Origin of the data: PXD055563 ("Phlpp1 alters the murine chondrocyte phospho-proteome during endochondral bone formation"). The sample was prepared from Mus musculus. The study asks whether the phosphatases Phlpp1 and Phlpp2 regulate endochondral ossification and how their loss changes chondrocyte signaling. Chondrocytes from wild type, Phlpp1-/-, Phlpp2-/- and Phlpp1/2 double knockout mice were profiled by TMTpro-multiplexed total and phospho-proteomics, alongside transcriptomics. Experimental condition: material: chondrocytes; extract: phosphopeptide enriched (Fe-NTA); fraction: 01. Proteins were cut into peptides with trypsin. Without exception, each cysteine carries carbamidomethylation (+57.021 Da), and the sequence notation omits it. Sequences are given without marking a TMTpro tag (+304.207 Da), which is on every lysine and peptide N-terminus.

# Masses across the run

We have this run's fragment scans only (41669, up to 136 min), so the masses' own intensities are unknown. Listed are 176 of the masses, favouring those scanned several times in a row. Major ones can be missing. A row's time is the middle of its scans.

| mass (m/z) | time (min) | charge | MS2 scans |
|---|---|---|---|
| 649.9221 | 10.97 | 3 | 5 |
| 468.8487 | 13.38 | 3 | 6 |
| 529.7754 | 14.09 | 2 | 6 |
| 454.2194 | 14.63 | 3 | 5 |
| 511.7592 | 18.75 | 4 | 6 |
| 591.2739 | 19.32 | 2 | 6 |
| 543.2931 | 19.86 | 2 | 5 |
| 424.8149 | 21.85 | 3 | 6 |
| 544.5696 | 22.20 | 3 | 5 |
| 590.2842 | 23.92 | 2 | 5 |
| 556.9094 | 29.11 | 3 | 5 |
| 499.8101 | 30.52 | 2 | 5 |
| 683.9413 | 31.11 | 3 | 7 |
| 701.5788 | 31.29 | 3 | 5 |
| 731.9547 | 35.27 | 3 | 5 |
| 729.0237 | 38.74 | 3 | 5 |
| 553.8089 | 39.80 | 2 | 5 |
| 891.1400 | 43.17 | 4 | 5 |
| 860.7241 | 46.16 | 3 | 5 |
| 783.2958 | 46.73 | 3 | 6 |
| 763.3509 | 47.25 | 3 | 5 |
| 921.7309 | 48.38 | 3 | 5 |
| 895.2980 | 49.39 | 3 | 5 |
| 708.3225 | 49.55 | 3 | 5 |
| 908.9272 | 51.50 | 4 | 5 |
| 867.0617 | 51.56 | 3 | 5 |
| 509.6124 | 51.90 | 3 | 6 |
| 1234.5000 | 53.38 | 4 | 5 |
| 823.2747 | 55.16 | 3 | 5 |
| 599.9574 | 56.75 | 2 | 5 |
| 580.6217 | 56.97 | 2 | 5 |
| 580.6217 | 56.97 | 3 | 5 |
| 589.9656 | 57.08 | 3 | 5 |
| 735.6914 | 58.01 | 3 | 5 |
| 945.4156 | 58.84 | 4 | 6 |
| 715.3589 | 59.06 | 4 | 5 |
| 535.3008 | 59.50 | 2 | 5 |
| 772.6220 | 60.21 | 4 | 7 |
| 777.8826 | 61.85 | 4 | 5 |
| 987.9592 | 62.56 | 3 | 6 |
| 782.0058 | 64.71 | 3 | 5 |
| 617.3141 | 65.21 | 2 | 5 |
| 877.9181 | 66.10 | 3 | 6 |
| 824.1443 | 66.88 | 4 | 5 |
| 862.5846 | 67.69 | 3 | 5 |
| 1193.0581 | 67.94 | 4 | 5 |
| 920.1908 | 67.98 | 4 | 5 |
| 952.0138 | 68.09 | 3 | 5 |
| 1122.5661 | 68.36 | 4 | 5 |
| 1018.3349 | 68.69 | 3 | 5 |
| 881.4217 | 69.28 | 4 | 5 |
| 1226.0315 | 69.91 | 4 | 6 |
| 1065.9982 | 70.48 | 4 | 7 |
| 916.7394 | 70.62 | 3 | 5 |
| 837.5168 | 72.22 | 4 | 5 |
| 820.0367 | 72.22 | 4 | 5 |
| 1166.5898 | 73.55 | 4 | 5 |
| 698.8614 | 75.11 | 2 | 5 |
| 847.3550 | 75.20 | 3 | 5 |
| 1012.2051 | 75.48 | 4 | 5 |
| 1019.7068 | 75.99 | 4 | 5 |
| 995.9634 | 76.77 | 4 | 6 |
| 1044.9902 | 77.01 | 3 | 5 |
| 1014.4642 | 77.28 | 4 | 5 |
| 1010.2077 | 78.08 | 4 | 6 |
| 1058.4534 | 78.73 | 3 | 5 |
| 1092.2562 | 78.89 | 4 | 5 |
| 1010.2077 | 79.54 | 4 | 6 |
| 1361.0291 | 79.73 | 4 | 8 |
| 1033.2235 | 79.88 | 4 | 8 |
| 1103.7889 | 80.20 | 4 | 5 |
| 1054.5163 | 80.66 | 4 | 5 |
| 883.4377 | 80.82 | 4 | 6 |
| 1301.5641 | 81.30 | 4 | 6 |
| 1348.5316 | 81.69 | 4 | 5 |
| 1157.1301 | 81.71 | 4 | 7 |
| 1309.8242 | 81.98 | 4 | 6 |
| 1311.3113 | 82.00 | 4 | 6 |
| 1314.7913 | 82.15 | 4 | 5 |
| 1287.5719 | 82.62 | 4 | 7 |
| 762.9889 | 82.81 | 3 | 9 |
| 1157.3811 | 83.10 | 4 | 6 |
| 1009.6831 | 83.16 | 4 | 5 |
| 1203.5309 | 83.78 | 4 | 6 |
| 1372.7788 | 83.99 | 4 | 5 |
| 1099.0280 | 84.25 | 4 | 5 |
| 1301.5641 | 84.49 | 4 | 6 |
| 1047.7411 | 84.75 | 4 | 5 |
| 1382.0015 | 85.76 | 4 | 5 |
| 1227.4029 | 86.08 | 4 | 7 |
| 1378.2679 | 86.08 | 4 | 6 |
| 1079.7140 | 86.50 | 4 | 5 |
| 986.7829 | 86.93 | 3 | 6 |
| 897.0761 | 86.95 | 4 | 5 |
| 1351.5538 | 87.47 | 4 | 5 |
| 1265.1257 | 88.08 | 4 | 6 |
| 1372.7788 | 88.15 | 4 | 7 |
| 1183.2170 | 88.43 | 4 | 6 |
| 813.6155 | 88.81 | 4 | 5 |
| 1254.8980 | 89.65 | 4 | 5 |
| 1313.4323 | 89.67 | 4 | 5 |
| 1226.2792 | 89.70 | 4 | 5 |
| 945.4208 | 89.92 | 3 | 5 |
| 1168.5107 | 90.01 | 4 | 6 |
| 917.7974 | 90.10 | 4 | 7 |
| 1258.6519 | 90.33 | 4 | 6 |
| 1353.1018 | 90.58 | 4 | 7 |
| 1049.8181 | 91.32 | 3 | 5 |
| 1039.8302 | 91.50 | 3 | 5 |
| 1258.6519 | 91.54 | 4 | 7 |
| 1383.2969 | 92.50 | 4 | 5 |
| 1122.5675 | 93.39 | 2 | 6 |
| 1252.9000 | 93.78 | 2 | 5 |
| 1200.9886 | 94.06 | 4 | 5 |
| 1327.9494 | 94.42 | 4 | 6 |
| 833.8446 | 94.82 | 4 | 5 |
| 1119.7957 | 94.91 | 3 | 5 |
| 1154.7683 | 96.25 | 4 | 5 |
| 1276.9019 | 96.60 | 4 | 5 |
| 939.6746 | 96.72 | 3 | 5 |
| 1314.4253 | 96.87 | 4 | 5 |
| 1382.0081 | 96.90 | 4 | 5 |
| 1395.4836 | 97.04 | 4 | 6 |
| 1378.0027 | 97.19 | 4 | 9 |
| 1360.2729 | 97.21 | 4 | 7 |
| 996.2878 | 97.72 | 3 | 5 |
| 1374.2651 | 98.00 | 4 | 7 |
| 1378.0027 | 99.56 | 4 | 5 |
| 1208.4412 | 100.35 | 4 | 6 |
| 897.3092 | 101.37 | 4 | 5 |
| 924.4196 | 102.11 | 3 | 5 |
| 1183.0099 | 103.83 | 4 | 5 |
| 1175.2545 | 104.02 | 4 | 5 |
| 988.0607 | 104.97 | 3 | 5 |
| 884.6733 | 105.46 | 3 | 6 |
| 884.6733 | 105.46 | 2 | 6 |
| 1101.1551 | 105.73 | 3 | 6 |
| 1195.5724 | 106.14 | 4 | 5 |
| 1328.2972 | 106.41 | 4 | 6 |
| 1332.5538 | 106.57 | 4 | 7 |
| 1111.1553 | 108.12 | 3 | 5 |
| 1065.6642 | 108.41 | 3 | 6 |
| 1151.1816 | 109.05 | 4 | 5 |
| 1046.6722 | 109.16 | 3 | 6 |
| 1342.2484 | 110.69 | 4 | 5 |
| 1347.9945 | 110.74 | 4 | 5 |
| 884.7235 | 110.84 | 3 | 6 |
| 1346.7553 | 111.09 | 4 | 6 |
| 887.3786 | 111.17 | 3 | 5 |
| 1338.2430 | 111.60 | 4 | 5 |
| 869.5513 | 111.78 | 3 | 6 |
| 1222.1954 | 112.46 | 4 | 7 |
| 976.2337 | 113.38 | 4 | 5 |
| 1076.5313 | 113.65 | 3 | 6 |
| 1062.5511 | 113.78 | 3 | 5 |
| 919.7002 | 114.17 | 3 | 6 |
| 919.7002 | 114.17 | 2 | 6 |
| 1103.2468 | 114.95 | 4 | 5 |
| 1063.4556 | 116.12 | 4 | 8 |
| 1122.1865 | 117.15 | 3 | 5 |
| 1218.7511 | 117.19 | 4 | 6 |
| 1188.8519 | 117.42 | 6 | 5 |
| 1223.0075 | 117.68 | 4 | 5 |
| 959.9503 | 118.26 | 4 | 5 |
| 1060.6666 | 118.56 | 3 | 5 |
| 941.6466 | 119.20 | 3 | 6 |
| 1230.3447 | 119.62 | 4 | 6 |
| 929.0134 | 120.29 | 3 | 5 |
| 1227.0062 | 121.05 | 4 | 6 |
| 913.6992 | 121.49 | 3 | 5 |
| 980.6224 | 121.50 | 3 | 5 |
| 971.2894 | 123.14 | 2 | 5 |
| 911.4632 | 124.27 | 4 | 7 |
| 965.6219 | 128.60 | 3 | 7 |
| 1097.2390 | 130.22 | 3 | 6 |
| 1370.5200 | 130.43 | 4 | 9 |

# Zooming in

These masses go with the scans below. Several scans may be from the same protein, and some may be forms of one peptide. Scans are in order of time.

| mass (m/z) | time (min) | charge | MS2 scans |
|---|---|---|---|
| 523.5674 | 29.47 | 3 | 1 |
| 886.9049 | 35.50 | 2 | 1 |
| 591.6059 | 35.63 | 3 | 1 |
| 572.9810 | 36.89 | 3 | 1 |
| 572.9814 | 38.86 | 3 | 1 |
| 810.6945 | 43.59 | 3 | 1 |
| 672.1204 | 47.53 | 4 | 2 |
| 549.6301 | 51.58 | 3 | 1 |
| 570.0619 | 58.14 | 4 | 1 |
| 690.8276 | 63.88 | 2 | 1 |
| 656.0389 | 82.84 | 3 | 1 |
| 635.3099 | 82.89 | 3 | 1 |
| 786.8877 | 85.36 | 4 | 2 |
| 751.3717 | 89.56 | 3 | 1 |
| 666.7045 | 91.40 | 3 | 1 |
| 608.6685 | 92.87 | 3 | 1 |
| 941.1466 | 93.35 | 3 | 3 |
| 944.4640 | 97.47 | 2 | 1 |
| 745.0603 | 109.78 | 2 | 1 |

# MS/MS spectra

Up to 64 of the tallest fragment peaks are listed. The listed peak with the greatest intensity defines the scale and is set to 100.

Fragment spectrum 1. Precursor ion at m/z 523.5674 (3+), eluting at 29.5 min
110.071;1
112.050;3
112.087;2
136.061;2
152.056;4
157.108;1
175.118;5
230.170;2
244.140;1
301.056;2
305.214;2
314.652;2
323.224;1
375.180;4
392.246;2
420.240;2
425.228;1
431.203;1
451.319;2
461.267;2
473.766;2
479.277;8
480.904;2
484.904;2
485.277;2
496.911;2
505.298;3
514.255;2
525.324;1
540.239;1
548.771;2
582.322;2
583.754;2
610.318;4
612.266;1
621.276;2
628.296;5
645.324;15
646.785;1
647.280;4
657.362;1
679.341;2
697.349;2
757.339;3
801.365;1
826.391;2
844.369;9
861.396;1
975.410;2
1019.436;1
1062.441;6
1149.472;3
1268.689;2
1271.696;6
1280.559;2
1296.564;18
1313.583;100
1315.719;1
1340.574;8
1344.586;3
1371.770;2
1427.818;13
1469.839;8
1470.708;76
Explained peaks:
175.118 y1
392.246 b1
479.277 b2
610.318 b3
697.349 b4
826.391 b5
548.771 b7^2+
157.108 y1-H2O
244.140 y2-H3PO4
375.180 y3-H3PO4
645.324 y5-H3PO4
861.396 y7-H3PO4
431.203 y7-H3PO4^2+
540.239 y9-H3PO4^2+
461.267 b2-H2O
679.341 b4-H2O
582.322 a3
112.087 Imm-R-NH3
305.214 cleaved tag
ID: SSMSENRMS(ph)R - 90%
Source protein: IQ motif and SEC7 domain-containing protein 1 (Iqsec1, Q8R0S2)

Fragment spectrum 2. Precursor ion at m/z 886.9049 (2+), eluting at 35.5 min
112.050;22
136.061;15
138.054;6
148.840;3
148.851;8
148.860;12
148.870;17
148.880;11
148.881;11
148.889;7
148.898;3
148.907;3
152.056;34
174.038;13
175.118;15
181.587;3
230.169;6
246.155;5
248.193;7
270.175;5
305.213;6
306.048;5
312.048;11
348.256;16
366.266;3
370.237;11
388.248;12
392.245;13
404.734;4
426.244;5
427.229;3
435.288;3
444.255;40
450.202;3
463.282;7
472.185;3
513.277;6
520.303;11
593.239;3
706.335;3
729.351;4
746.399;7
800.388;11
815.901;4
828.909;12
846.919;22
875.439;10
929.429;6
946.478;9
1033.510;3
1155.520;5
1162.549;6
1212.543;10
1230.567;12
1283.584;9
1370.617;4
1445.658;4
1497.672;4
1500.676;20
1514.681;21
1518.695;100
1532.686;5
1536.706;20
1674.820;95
Explained peaks:
175.118 y1
246.155 y2
444.255 y4
392.245 b1
463.282 b2
520.303 b3
746.399 b5
875.439 b6
946.478 b7
1033.510 b8
1162.549 b9
426.244 y4-H2O
427.229 y4-NH3
513.277 y5-H3PO4
593.239 y5-H2O
729.351 y7-H3PO4
800.388 y8-H3PO4
929.429 y9-H3PO4
1155.520 y11-H3PO4
1212.543 y12-H3PO4
1283.584 y13-H3PO4
435.288 a2
305.213 cleaved tag
ID: SAGPEEASES(ph)PTAR - 99%
Source protein: BCL-6 corepressor-like protein 1 (Bcorl1, A2AQH4)

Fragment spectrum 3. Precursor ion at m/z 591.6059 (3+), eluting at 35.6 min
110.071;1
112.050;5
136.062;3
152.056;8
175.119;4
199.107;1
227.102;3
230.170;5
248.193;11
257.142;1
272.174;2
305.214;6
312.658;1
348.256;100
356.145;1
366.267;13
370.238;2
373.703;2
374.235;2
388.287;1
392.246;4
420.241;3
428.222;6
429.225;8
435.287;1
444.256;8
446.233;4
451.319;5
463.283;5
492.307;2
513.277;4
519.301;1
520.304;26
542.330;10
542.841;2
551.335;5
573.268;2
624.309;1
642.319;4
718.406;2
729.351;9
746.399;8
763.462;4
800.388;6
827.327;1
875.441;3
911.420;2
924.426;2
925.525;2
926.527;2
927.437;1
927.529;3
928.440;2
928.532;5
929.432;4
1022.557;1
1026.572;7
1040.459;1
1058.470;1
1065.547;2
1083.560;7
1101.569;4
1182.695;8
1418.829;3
The same neutral mass as scan 2, at another charge and at about the same time. Recurring here: scan 2's b1, b2, b3, b5, b6, y1 and y4.
Explained peaks:
175.119 y1
444.256 y4
827.327 y7
392.246 b1
463.283 b2
520.304 b3
746.399 b5
875.441 b6
513.277 y5-H3PO4
257.142 y5-H3PO4^2+
642.319 y6-H3PO4
729.351 y7-H3PO4
800.388 y8-H3PO4
929.432 y9-H3PO4
1058.470 y10-H3PO4
435.287 a2
492.307 a3
718.406 a5
356.145 internal PEE
305.214 cleaved tag
ID: SAGPEEASES(ph)PTAR - 98%
Source protein: BCL-6 corepressor-like protein 1 (Bcorl1, A2AQH4)

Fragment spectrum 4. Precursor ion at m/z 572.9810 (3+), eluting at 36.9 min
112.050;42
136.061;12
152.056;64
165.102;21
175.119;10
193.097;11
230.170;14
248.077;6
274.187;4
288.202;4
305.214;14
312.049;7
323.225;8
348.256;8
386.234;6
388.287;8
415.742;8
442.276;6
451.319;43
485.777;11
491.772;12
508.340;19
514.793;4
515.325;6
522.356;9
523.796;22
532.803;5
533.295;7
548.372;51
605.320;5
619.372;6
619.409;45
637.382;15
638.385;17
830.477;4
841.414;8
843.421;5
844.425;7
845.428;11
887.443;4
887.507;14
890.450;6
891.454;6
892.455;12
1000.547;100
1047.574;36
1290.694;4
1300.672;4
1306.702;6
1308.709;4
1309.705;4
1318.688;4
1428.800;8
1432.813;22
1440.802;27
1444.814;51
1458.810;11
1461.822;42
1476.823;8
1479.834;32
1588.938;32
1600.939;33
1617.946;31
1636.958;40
Explained peaks:
451.319 y1
522.356 y2
619.409 y3
830.477 b6
415.742 b6^2+
515.325 b2-NH3
1000.547 b8-H3PO4
348.256 a1
305.214 cleaved tag
ID: ARPGSGST(ph)PAK - 65%; else ARPGSGS(ph)TPAK - 25%
These differ only in where the modification sits.
Source protein: U3 small nucleolar RNA-associated protein 18 homolog (Utp18, Q5SSI6)

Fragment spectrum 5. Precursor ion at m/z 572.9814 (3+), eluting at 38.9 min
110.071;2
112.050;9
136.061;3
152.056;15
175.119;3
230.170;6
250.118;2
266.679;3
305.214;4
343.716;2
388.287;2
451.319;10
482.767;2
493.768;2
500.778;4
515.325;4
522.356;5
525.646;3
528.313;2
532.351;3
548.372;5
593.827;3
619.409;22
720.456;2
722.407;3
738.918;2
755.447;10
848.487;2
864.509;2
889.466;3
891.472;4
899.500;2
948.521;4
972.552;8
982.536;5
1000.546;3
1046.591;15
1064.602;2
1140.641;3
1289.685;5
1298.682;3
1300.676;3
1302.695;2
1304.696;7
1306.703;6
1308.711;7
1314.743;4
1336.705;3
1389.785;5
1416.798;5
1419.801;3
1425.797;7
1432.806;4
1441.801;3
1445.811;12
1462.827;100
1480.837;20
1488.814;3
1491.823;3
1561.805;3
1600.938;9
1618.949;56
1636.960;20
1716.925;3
Explained peaks:
451.319 y1
522.356 y2
619.409 y3
720.456 y4
864.509 y6
532.351 b2
266.679 b2^2+
343.716 b4^2+
515.325 b2-NH3
755.447 b5-H3PO4
899.500 b7-H3PO4
1000.546 b8-H3PO4
500.778 b8-H3PO4^2+
1716.925 prec
305.214 cleaved tag
ID: ARPGS(ph)GSTPAK - 80%; else ARPGSGS(ph)TPAK - 5%
These differ only in where the modification sits.
Source protein: U3 small nucleolar RNA-associated protein 18 homolog (Utp18, Q5SSI6)

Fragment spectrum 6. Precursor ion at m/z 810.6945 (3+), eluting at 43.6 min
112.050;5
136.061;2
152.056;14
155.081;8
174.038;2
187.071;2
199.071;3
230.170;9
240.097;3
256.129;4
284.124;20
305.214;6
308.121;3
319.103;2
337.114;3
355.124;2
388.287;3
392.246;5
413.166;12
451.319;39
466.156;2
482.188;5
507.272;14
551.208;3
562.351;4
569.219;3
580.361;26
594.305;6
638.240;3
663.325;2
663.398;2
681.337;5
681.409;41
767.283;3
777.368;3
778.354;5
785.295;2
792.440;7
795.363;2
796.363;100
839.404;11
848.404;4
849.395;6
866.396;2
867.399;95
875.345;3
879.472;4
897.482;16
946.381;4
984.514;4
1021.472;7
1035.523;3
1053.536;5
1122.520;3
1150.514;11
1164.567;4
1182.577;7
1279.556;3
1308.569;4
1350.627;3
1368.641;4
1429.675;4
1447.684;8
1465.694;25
Explained peaks:
451.319 y1
580.361 y2
681.409 y3
897.482 y5
984.514 y6
392.246 b1
507.272 b2
562.351 y2-H2O
663.398 y3-H2O
792.440 y4-H2O
879.472 y5-H2O
1053.536 y7-H2O
1182.577 y8-H2O
1368.641 y10-H2O
1465.694 y11-H2O
663.325 b4-H3PO4
778.354 b5-H3PO4
849.395 b6-H3PO4
284.124 internal DAP
413.166 internal PGEE
305.214 cleaved tag
ID: SN(deam)S(ph)SDAPGEESSSETEK - 90%
Source protein: Nucleolar RNA helicase 2 (Ddx21, Q9JIK5)

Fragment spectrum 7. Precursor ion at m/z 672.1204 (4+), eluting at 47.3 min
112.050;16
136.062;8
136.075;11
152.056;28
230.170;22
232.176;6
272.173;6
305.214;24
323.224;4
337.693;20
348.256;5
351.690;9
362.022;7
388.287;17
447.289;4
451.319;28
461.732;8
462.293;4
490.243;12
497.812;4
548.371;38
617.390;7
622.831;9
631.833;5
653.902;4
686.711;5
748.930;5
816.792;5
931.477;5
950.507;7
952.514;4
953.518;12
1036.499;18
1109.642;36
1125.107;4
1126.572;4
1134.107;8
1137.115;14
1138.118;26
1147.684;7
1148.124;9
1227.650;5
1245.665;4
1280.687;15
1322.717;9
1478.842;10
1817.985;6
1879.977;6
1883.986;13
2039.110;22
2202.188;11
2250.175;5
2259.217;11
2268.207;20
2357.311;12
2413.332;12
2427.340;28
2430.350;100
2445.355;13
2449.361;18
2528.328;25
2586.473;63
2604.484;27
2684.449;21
Explained peaks:
451.319 y1
548.371 y2
462.293 b3^2+
497.812 b4^2+
1109.642 b5
617.390 y3-H3PO4
653.902 y7-H3PO4^2+
1478.842 y9-H3PO4
305.214 cleaved tag
ID: GKEAN(deam)GDAGEKS(ph)PK - 90%
Source protein: Nucleolar RNA helicase 2 (Ddx21, Q9JIK5)

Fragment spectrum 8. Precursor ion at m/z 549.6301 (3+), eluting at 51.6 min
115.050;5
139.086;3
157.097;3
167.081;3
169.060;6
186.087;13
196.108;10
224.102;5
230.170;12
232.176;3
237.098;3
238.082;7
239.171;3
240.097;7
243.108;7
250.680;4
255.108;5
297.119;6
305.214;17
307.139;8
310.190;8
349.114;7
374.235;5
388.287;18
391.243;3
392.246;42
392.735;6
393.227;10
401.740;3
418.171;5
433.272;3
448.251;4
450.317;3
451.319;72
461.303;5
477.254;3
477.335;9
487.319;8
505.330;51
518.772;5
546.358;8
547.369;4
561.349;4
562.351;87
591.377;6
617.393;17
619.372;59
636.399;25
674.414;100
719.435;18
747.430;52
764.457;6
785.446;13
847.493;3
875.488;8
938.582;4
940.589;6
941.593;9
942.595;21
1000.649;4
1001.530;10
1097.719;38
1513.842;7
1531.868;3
Explained peaks:
451.319 y1
392.246 b1
505.330 b2
562.351 b3
619.372 b4
747.430 b5
875.488 b6
617.393 y3-H3PO4
674.414 y4-H3PO4
401.740 y5-H3PO4^2+
487.319 b2-H2O
1001.530 b8-H3PO4
477.335 a2
591.377 a4
719.435 a5
847.493 a6
115.050 internal GG
186.087 internal GQ
243.108 internal GGQ
305.214 cleaved tag
ID: SLGGQQGS(ph)PK - 99%
Source protein: IQ motif and SEC7 domain-containing protein 1 (Iqsec1, Q8R0S2)

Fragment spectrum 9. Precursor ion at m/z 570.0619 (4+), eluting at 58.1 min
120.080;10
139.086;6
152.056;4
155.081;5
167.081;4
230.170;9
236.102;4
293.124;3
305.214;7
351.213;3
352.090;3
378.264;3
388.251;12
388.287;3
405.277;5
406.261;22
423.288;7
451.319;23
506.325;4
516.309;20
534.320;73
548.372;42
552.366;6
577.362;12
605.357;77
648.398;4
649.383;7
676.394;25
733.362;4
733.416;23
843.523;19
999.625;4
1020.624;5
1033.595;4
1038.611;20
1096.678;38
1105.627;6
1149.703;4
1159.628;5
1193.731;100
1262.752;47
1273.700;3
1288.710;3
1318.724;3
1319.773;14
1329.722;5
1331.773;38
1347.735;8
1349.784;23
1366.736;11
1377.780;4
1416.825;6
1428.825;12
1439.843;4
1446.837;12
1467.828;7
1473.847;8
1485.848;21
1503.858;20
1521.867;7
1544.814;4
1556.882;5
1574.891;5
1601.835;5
Explained peaks:
451.319 y1
548.372 y2
843.523 y5
999.625 y6
1096.678 y7
1193.731 y8
1544.814 y11
1601.835 y12
406.261 b1
534.320 b2
605.357 b3
676.394 b4
733.416 b5
1262.752 y9-H3PO4
1349.784 y10-H3PO4
1446.837 y11-H3PO4
1503.858 y12-H3PO4
1574.891 y13-H3PO4
516.309 b2-H2O
378.264 a1
506.325 a2
577.362 a3
648.398 a4
155.081 internal GP
351.213 internal PPR
352.090 internal PSS(ph)
305.214 cleaved tag
ID: TQAAGPSS(ph)PPRPPTPK - 85%; else TQAAGPS(ph)SPPRPPTPK - 10%
These differ only in where the modification sits.
Source protein: DNA repair protein XRCC1 (Xrcc1, Q60596)

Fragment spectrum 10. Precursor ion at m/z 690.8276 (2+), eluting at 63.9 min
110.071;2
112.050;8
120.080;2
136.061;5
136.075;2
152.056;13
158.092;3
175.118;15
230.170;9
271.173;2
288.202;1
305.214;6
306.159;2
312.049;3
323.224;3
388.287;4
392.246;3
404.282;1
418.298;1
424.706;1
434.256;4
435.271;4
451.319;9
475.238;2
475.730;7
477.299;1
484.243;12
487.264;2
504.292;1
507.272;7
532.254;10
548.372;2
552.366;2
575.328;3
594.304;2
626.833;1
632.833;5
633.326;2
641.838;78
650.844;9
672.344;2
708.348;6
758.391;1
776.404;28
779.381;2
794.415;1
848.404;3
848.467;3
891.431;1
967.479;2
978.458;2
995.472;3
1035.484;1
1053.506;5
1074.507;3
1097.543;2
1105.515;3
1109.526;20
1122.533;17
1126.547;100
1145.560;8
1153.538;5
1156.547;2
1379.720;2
Explained peaks:
175.118 y1
288.202 y2
435.271 y3
392.246 b1
507.272 b2
594.304 b3
708.348 b4
779.381 b5
158.092 y1-NH3
271.173 y2-NH3
504.292 y4-H3PO4
575.328 y5-H3PO4
776.404 y7-H3PO4
891.431 y8-H3PO4
848.404 b6-H3PO4
995.472 b7-H3PO4
641.838 prec-H3PO4^2+
120.080 Imm-F
305.214 cleaved tag
ID: SDSNAS(ph)FLR - 99%
Source protein: Ankyrin-2 (Ank2, Q8C8R3)

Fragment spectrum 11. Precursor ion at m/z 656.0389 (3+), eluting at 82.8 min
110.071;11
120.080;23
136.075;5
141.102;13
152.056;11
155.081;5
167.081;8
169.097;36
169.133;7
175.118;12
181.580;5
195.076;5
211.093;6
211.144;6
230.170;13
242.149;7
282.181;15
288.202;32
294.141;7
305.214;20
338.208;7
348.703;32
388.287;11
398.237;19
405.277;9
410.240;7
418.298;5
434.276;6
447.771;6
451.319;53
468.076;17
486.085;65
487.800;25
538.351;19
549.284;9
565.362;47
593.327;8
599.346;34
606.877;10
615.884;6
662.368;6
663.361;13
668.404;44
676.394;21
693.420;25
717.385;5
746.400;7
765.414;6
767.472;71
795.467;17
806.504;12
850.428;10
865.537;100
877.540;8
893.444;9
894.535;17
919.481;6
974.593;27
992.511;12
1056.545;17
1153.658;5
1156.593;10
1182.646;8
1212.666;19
Explained peaks:
451.319 y1
565.362 y2
693.420 y3
806.504 y4
877.540 y5
974.593 y6
487.800 y6^2+
893.444 b5
992.511 b6
676.394 y3-NH3
599.346 b3-H3PO4
795.467 b5-H3PO4
894.535 b6-H3PO4
405.277 a1
282.181 internal PAL
410.240 internal PALQ
305.214 cleaved tag
ID: QPS(ph)PVVPALQNK - 99%
Source protein: Centrosome and spindle pole associated protein 1 (Cspp1, B2RX88)

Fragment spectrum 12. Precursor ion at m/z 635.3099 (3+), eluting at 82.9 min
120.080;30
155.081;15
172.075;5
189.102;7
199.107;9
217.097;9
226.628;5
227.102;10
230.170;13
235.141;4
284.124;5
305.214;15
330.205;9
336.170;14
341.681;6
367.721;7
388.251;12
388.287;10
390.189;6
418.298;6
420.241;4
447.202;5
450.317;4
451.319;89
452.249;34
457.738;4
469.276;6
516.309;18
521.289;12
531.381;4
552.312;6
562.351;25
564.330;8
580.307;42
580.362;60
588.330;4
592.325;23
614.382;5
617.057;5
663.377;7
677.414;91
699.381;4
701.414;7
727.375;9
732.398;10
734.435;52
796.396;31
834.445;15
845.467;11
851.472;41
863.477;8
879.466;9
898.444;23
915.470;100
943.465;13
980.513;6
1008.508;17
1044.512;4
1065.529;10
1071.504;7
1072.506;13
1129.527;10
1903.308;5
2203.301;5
Explained peaks:
451.319 y1
580.362 y2
677.414 y3
734.435 y4
367.721 y4^2+
863.477 y5
452.249 b1
580.307 b2
727.375 b3
562.351 y2-H2O
330.205 y3-H2O^2+
845.467 y5-H2O
516.309 b2-CH4SO
663.377 b3-CH4SO
796.396 b4-H3PO4
943.465 b5-H3PO4
1072.506 b6-H3PO4
1129.527 b7-H3PO4
552.312 a2
699.381 a3
155.081 internal GP
199.107 internal PE-CO
227.102 internal PE
284.124 internal EGP
120.080 Imm-F
305.214 cleaved tag
ID: M(ox)QFS(ph)FEGPEK - 99%
Source protein: IQ motif and SEC7 domain-containing protein 1 (Iqsec1, Q8R0S2)

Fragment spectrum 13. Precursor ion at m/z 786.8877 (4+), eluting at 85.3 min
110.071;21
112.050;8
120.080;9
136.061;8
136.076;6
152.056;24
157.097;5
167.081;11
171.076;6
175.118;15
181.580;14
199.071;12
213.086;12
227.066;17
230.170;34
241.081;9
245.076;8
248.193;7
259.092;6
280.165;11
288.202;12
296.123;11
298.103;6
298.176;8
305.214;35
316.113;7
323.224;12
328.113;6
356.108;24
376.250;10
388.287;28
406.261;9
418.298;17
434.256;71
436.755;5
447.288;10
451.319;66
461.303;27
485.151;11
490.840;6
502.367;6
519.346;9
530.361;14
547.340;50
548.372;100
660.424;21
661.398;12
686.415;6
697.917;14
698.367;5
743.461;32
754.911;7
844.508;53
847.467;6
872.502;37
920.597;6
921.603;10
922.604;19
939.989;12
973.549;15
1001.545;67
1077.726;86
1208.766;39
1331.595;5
Explained peaks:
451.319 y1
548.372 y2
490.840 y3^2+
1077.726 y4
1208.766 y5
697.917 y7^2+
434.256 b1
547.340 b2
660.424 b3
530.361 y2-H2O
743.461 b4-H3PO4
872.502 b5-H3PO4
1001.545 b6-H3PO4
406.261 a1
519.346 a2
241.081 internal EE-H2O
259.092 internal EE
298.103 internal EAD-H2O
316.113 internal EAD
661.398 internal MPK
305.214 cleaved tag
ID: EIIT(ph)EEPS(ph)EEEADMPKPK - 99%
Source protein: Nucleolar RNA helicase 2 (Ddx21, Q9JIK5)

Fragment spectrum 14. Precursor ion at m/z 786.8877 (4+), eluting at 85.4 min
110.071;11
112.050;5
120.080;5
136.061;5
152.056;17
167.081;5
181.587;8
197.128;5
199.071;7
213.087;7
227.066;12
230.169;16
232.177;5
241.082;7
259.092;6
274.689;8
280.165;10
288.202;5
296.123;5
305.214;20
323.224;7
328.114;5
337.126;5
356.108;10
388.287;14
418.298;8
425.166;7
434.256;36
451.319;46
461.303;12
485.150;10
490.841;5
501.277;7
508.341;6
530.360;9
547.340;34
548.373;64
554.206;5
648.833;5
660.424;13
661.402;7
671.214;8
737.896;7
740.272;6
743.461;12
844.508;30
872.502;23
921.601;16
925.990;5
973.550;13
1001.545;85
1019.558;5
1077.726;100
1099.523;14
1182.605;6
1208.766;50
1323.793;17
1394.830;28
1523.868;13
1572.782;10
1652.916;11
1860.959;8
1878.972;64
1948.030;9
The same precursor as scan 13 and at about the same time. Shared peaks include that scan's b1, b2, b3, y1, y2, y3^2+, y4 and y5.
Explained peaks:
451.319 y1
548.373 y2
274.689 y2^2+
490.841 y3^2+
1077.726 y4
1208.766 y5
1323.793 y6
1394.830 y7
1523.868 y8
1652.916 y9
434.256 b1
547.340 b2
660.424 b3
1099.523 b6
530.360 y2-H2O
925.990 y11-H3PO4^2+
1948.030 y12-H3PO4
743.461 b4-H3PO4
872.502 b5-H3PO4
1001.545 b6-H3PO4
241.082 internal EE-H2O
259.092 internal EE
661.402 internal MPK
305.214 cleaved tag
ID: EIIT(ph)EEPS(ph)EEEADMPKPK - 99%
Source protein: Nucleolar RNA helicase 2 (Ddx21, Q9JIK5)

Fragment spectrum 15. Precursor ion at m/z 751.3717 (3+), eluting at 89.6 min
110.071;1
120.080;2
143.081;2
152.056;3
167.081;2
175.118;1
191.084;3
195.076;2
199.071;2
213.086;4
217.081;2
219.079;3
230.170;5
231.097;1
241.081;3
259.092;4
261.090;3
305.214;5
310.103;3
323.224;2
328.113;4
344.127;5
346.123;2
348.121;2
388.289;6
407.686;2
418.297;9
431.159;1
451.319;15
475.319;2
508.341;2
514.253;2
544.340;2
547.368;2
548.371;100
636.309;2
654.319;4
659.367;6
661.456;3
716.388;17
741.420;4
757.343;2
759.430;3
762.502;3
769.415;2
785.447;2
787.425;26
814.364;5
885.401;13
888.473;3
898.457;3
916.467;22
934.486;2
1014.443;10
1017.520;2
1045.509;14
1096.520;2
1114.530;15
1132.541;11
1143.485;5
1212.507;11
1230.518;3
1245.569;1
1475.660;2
Explained peaks:
451.319 y1
548.371 y2
661.456 y3
762.502 y4
418.297 b1
475.319 b2
757.343 b4
814.364 b5
885.401 b6
1014.443 b7
1143.485 b8
1230.518 b9
544.340 b3-H3PO4
659.367 b4-H3PO4
716.388 b5-H3PO4
787.425 b6-H3PO4
916.467 b7-H3PO4
1045.509 b8-H3PO4
1132.541 b9-H3PO4
1212.507 b9-H2O
191.084 internal SM-CO
199.071 internal ES-H2O
213.086 internal ET-H2O
217.081 internal ES
219.079 internal SM
231.097 internal ET
241.081 internal EE-H2O
259.092 internal EE
261.090 internal ME
328.113 internal EES-H2O
346.123 internal EES
348.121 internal ESM
305.214 cleaved tag
ID: LGS(ph)DGAEESMETLPK - 99%
Source protein: Nucleolar RNA helicase 2 (Ddx21, Q9JIK5)

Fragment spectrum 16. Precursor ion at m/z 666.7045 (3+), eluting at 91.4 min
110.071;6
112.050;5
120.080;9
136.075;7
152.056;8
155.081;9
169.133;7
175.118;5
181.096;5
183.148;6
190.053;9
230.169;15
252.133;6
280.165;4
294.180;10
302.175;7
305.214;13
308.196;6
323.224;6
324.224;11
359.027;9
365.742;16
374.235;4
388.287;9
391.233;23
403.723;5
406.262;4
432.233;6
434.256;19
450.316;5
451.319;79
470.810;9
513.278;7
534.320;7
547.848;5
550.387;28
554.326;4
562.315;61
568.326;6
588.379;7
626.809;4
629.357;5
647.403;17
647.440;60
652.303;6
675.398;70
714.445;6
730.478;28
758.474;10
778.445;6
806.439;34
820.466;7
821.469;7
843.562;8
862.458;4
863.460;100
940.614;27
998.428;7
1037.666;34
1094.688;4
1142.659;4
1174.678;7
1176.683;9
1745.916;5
Explained peaks:
451.319 y1
550.387 y2
647.440 y3
324.224 y3^2+
568.326 y7^2+
434.256 b1
562.315 b2
675.398 b3
806.439 b4
863.460 b5
730.478 y4-H3PO4
365.742 y4-H3PO4^2+
843.562 y5-H3PO4
940.614 y6-H3PO4
470.810 y6-H3PO4^2+
1037.666 y7-H3PO4
1094.688 y8-H3PO4
547.848 y8-H3PO4^2+
406.262 a1
534.320 a2
647.403 a3
778.445 a4
155.081 internal GP
252.133 internal GPP
308.196 internal PPI
305.214 cleaved tag
ID: EQIMGPPIT(ph)PVK - 99%
Source protein: Deoxynucleoside triphosphate triphosphohydrolase SAMHD1 (Samhd1, Q60710)

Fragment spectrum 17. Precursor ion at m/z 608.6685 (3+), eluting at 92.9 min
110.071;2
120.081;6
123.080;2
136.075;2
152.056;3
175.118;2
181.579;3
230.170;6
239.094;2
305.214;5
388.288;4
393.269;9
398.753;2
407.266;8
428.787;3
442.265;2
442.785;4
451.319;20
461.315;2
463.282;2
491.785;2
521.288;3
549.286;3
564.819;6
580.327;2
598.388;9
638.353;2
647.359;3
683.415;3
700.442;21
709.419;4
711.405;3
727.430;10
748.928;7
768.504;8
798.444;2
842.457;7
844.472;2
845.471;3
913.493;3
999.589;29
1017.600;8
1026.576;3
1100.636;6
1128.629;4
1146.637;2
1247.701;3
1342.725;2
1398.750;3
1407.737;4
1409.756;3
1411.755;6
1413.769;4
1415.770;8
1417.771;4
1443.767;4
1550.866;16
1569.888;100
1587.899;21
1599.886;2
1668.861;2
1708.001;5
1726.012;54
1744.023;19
Explained peaks:
451.319 y1
598.388 y2
727.430 y3
842.457 y4
913.493 y5
1026.576 y6
461.315 b1
549.286 b7^2+
709.419 y3-H2O
700.442 b4-H3PO4
407.266 b5-H3PO4^2+
442.785 b6-H3PO4^2+
999.589 b7-H3PO4
1128.629 b8-H3PO4
564.819 b8-H3PO4^2+
638.353 b9-H3PO4^2+
120.081 Imm-F
305.214 cleaved tag
ID: RLGS(ph)LADEFK - 99%
Source protein: X-ray repair cross-complementing protein 6 (Xrcc6, P23475)

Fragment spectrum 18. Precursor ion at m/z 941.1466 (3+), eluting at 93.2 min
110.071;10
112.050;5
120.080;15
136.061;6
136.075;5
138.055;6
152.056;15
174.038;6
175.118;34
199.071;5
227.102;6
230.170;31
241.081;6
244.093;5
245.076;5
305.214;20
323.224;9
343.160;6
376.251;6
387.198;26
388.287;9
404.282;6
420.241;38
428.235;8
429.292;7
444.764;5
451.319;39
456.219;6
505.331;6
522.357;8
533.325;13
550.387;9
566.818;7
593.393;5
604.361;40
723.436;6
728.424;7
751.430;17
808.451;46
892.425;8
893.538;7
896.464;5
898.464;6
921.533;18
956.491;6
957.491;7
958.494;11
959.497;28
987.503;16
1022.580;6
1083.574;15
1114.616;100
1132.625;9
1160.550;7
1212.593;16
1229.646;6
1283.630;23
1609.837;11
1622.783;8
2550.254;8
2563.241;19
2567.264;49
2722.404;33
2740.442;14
Explained peaks:
175.118 y1
387.198 y3
1212.593 y7
420.241 b1
533.325 b2
604.361 b3
751.430 b4
808.451 b5
921.533 b6
1022.580 b7
1609.837 b13
456.219 y4-H3PO4
444.764 y5-H3PO4^2+
1114.616 y7-H3PO4
1229.646 y8-H3PO4
505.331 a2
723.436 a4
893.538 a6
227.102 internal PE
244.093 internal QD
343.160 internal VQD
120.080 Imm-F
305.214 cleaved tag
ID: DLAFGITTSGVQDPEKS(ph)PDR - 99%
Source protein: Centrosome and spindle pole associated protein 1 (Cspp1, B2RX88)

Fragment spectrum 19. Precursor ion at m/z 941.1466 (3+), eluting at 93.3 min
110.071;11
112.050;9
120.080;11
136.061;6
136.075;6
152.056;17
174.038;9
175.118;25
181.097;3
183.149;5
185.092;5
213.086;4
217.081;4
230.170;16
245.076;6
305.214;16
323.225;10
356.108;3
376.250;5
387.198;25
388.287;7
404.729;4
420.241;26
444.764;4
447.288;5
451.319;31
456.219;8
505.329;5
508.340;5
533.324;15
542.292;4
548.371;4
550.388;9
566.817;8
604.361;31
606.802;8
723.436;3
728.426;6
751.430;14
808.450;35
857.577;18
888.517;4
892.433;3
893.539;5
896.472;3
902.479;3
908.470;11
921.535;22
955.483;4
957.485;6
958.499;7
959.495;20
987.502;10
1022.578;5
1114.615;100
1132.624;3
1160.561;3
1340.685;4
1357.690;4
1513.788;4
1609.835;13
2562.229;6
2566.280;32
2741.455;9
The same precursor as scan 18 and at about the same time. Shared peaks include scan 18's b3, b4, b5, b6, b7, b13, y1 and y3.
Explained peaks:
175.118 y1
387.198 y3
606.802 y7^2+
420.241 b1
533.324 b2
604.361 b3
751.430 b4
808.450 b5
921.535 b6
1022.578 b7
1609.835 b13
456.219 y4-H3PO4
888.517 y5-H3PO4
444.764 y5-H3PO4^2+
1114.615 y7-H3PO4
1357.690 y9-H3PO4
1513.788 y11-H3PO4
958.499 y15-H3PO4^2+
505.329 a2
723.436 a4
893.539 a6
185.092 internal DP-CO
213.086 internal DP
120.080 Imm-F
305.214 cleaved tag
ID: DLAFGITTSGVQDPEKS(ph)PDR - 99%
Source protein: Centrosome and spindle pole associated protein 1 (Cspp1, B2RX88)

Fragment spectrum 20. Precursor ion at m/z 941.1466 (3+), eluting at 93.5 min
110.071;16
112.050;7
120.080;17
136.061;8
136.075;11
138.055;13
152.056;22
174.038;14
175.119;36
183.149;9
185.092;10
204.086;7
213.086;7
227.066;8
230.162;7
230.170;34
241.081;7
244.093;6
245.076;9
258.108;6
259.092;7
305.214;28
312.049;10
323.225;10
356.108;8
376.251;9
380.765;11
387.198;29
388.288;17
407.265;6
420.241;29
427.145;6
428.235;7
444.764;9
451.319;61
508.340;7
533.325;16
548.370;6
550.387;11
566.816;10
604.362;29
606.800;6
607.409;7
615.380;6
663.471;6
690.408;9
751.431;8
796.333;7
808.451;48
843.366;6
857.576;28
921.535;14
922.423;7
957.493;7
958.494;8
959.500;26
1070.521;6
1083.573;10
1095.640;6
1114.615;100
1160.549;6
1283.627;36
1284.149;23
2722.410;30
The same precursor as scan 18 and at about the same time. Recurring here: that scan's b1, b2, b3, b4, b5, b6, y1 and y3.
Explained peaks:
175.119 y1
387.198 y3
606.800 y7^2+
420.241 b1
533.325 b2
604.362 b3
751.431 b4
808.451 b5
921.535 b6
444.764 y5-H3PO4^2+
1114.615 y7-H3PO4
120.080 Imm-F
305.214 cleaved tag
ID: DLAFGITTSGVQDPEKS(ph)PDR - 99%
Source protein: Centrosome and spindle pole associated protein 1 (Cspp1, B2RX88)

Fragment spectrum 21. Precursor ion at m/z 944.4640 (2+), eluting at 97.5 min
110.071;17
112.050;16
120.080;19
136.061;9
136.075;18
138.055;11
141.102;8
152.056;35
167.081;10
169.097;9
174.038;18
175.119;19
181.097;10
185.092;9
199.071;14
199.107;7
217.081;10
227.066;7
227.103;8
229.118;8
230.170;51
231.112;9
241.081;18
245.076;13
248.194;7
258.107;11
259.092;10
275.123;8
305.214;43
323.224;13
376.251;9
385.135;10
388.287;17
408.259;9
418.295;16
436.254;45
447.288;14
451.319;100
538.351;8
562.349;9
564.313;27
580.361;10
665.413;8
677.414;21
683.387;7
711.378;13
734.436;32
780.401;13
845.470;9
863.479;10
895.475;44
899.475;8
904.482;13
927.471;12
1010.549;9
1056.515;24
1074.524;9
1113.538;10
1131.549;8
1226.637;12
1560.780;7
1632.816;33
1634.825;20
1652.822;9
Against scan 12, this peptide measures about 15.99 Da lighter. The peaks in common include scan 12's y1, y2, y3, y4 and y5. Moved by the same mass: that scan's b1 to 436.254, b2 to 564.313, b3 to 711.378.
Explained peaks:
451.319 y1
580.361 y2
677.414 y3
734.436 y4
863.479 y5
1010.549 y6
436.254 b1
564.313 b2
711.378 b3
562.349 y2-H2O
845.470 y5-H2O
1226.637 y8-H3PO4
780.401 b4-H3PO4
927.471 b5-H3PO4
1056.515 b6-H3PO4
1113.538 b7-H3PO4
408.259 a1
683.387 a3
895.475 prec-H3PO4^2+
199.107 internal PE-CO
227.103 internal PE
120.080 Imm-F
305.214 cleaved tag
ID: MQFS(ph)FEGPEK - 99%
Source protein: IQ motif and SEC7 domain-containing protein 1 (Iqsec1, Q8R0S2)

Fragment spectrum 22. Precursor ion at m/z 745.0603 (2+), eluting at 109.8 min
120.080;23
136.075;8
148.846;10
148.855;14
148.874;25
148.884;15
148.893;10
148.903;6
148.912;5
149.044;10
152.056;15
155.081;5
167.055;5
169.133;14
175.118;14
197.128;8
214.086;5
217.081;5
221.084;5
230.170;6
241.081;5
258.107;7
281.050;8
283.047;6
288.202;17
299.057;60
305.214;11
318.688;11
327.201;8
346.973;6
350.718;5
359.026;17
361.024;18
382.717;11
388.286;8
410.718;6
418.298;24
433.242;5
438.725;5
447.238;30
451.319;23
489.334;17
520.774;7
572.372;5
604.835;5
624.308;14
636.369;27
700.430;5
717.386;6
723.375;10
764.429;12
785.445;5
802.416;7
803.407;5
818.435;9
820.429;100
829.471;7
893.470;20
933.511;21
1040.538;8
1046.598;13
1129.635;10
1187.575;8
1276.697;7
Explained peaks: -
ID: none found
Some peaks fit a peptide that may have been co-isolated: LAM(ox)QEFM(ox)ILPVGASSFR, 3+, precursor 745.06. Ions: y1 175.118, b2 489.334, y6 624.308, b3 636.369, y7 723.375, b4 764.429, y8 820.429, b5 893.470, y9 933.511, b6 1040.538, y10 1046.598, b7 1187.575

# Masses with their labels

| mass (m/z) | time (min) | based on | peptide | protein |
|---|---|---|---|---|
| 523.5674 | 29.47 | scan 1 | SSMSENRMS(ph)R | Iqsec1 |
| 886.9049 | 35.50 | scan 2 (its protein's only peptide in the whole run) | SAGPEEASES(ph)PTAR | Bcorl1 (rests on one peptide) |
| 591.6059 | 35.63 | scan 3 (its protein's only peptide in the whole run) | SAGPEEASES(ph)PTAR | Bcorl1 (rests on one peptide) |
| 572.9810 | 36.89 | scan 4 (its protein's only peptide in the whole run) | ARPGSGST(ph)PAK (site uncertain) | Utp18 (rests on one peptide) |
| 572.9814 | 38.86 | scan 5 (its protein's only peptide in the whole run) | ARPGS(ph)GSTPAK (site uncertain) | Utp18 (rests on one peptide) |
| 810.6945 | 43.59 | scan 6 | SN(deam)S(ph)SDAPGEESSSETEK | Ddx21 |
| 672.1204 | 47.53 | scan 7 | GKEAN(deam)GDAGEKS(ph)PK | Ddx21 |
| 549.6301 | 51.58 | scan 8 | SLGGQQGS(ph)PK | Iqsec1 |
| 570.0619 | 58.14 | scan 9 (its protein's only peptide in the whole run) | TQAAGPSS(ph)PPRPPTPK (site uncertain) | Xrcc1 (rests on one peptide) |
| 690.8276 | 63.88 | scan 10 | SDSNAS(ph)FLR | Ank2 |
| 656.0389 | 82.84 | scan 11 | QPS(ph)PVVPALQNK | Cspp1 |
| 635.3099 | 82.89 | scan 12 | M(ox)QFS(ph)FEGPEK | Iqsec1 |
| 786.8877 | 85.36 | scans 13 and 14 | EIIT(ph)EEPS(ph)EEEADMPKPK | Ddx21 |
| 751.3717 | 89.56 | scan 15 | LGS(ph)DGAEESMETLPK | Ddx21 |
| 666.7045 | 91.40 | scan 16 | EQIMGPPIT(ph)PVK | Samhd1 |
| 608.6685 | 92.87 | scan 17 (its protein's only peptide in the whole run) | RLGS(ph)LADEFK | Xrcc6 (rests on one peptide) |
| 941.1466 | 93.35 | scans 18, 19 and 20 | DLAFGITTSGVQDPEKS(ph)PDR | Cspp1 |
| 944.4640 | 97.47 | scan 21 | MQFS(ph)FEGPEK | Iqsec1 |
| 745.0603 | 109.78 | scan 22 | no label | - |

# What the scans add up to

- Scans 1, 8, 12 and 21: 3 peptides of IQ motif and SEC7 domain-containing protein 1 (Iqsec1, Q8R0S2). These scans cover residues 158-167, 176-185 and 408-417 of its 961 residues.
- Scans 6, 7, 13, 14 and 15: 4 peptides of Nucleolar RNA helicase 2 (Ddx21, Q9JIK5). These scans cover residues 11-25, 111-128, 133-146 and 233-249 of its 851 residues.
- Scans 11, 18, 19 and 20: 2 peptides of Centrosome and spindle pole associated protein 1 (Cspp1, B2RX88). These scans cover residues 389-408 and 829-840 of its 1205 residues.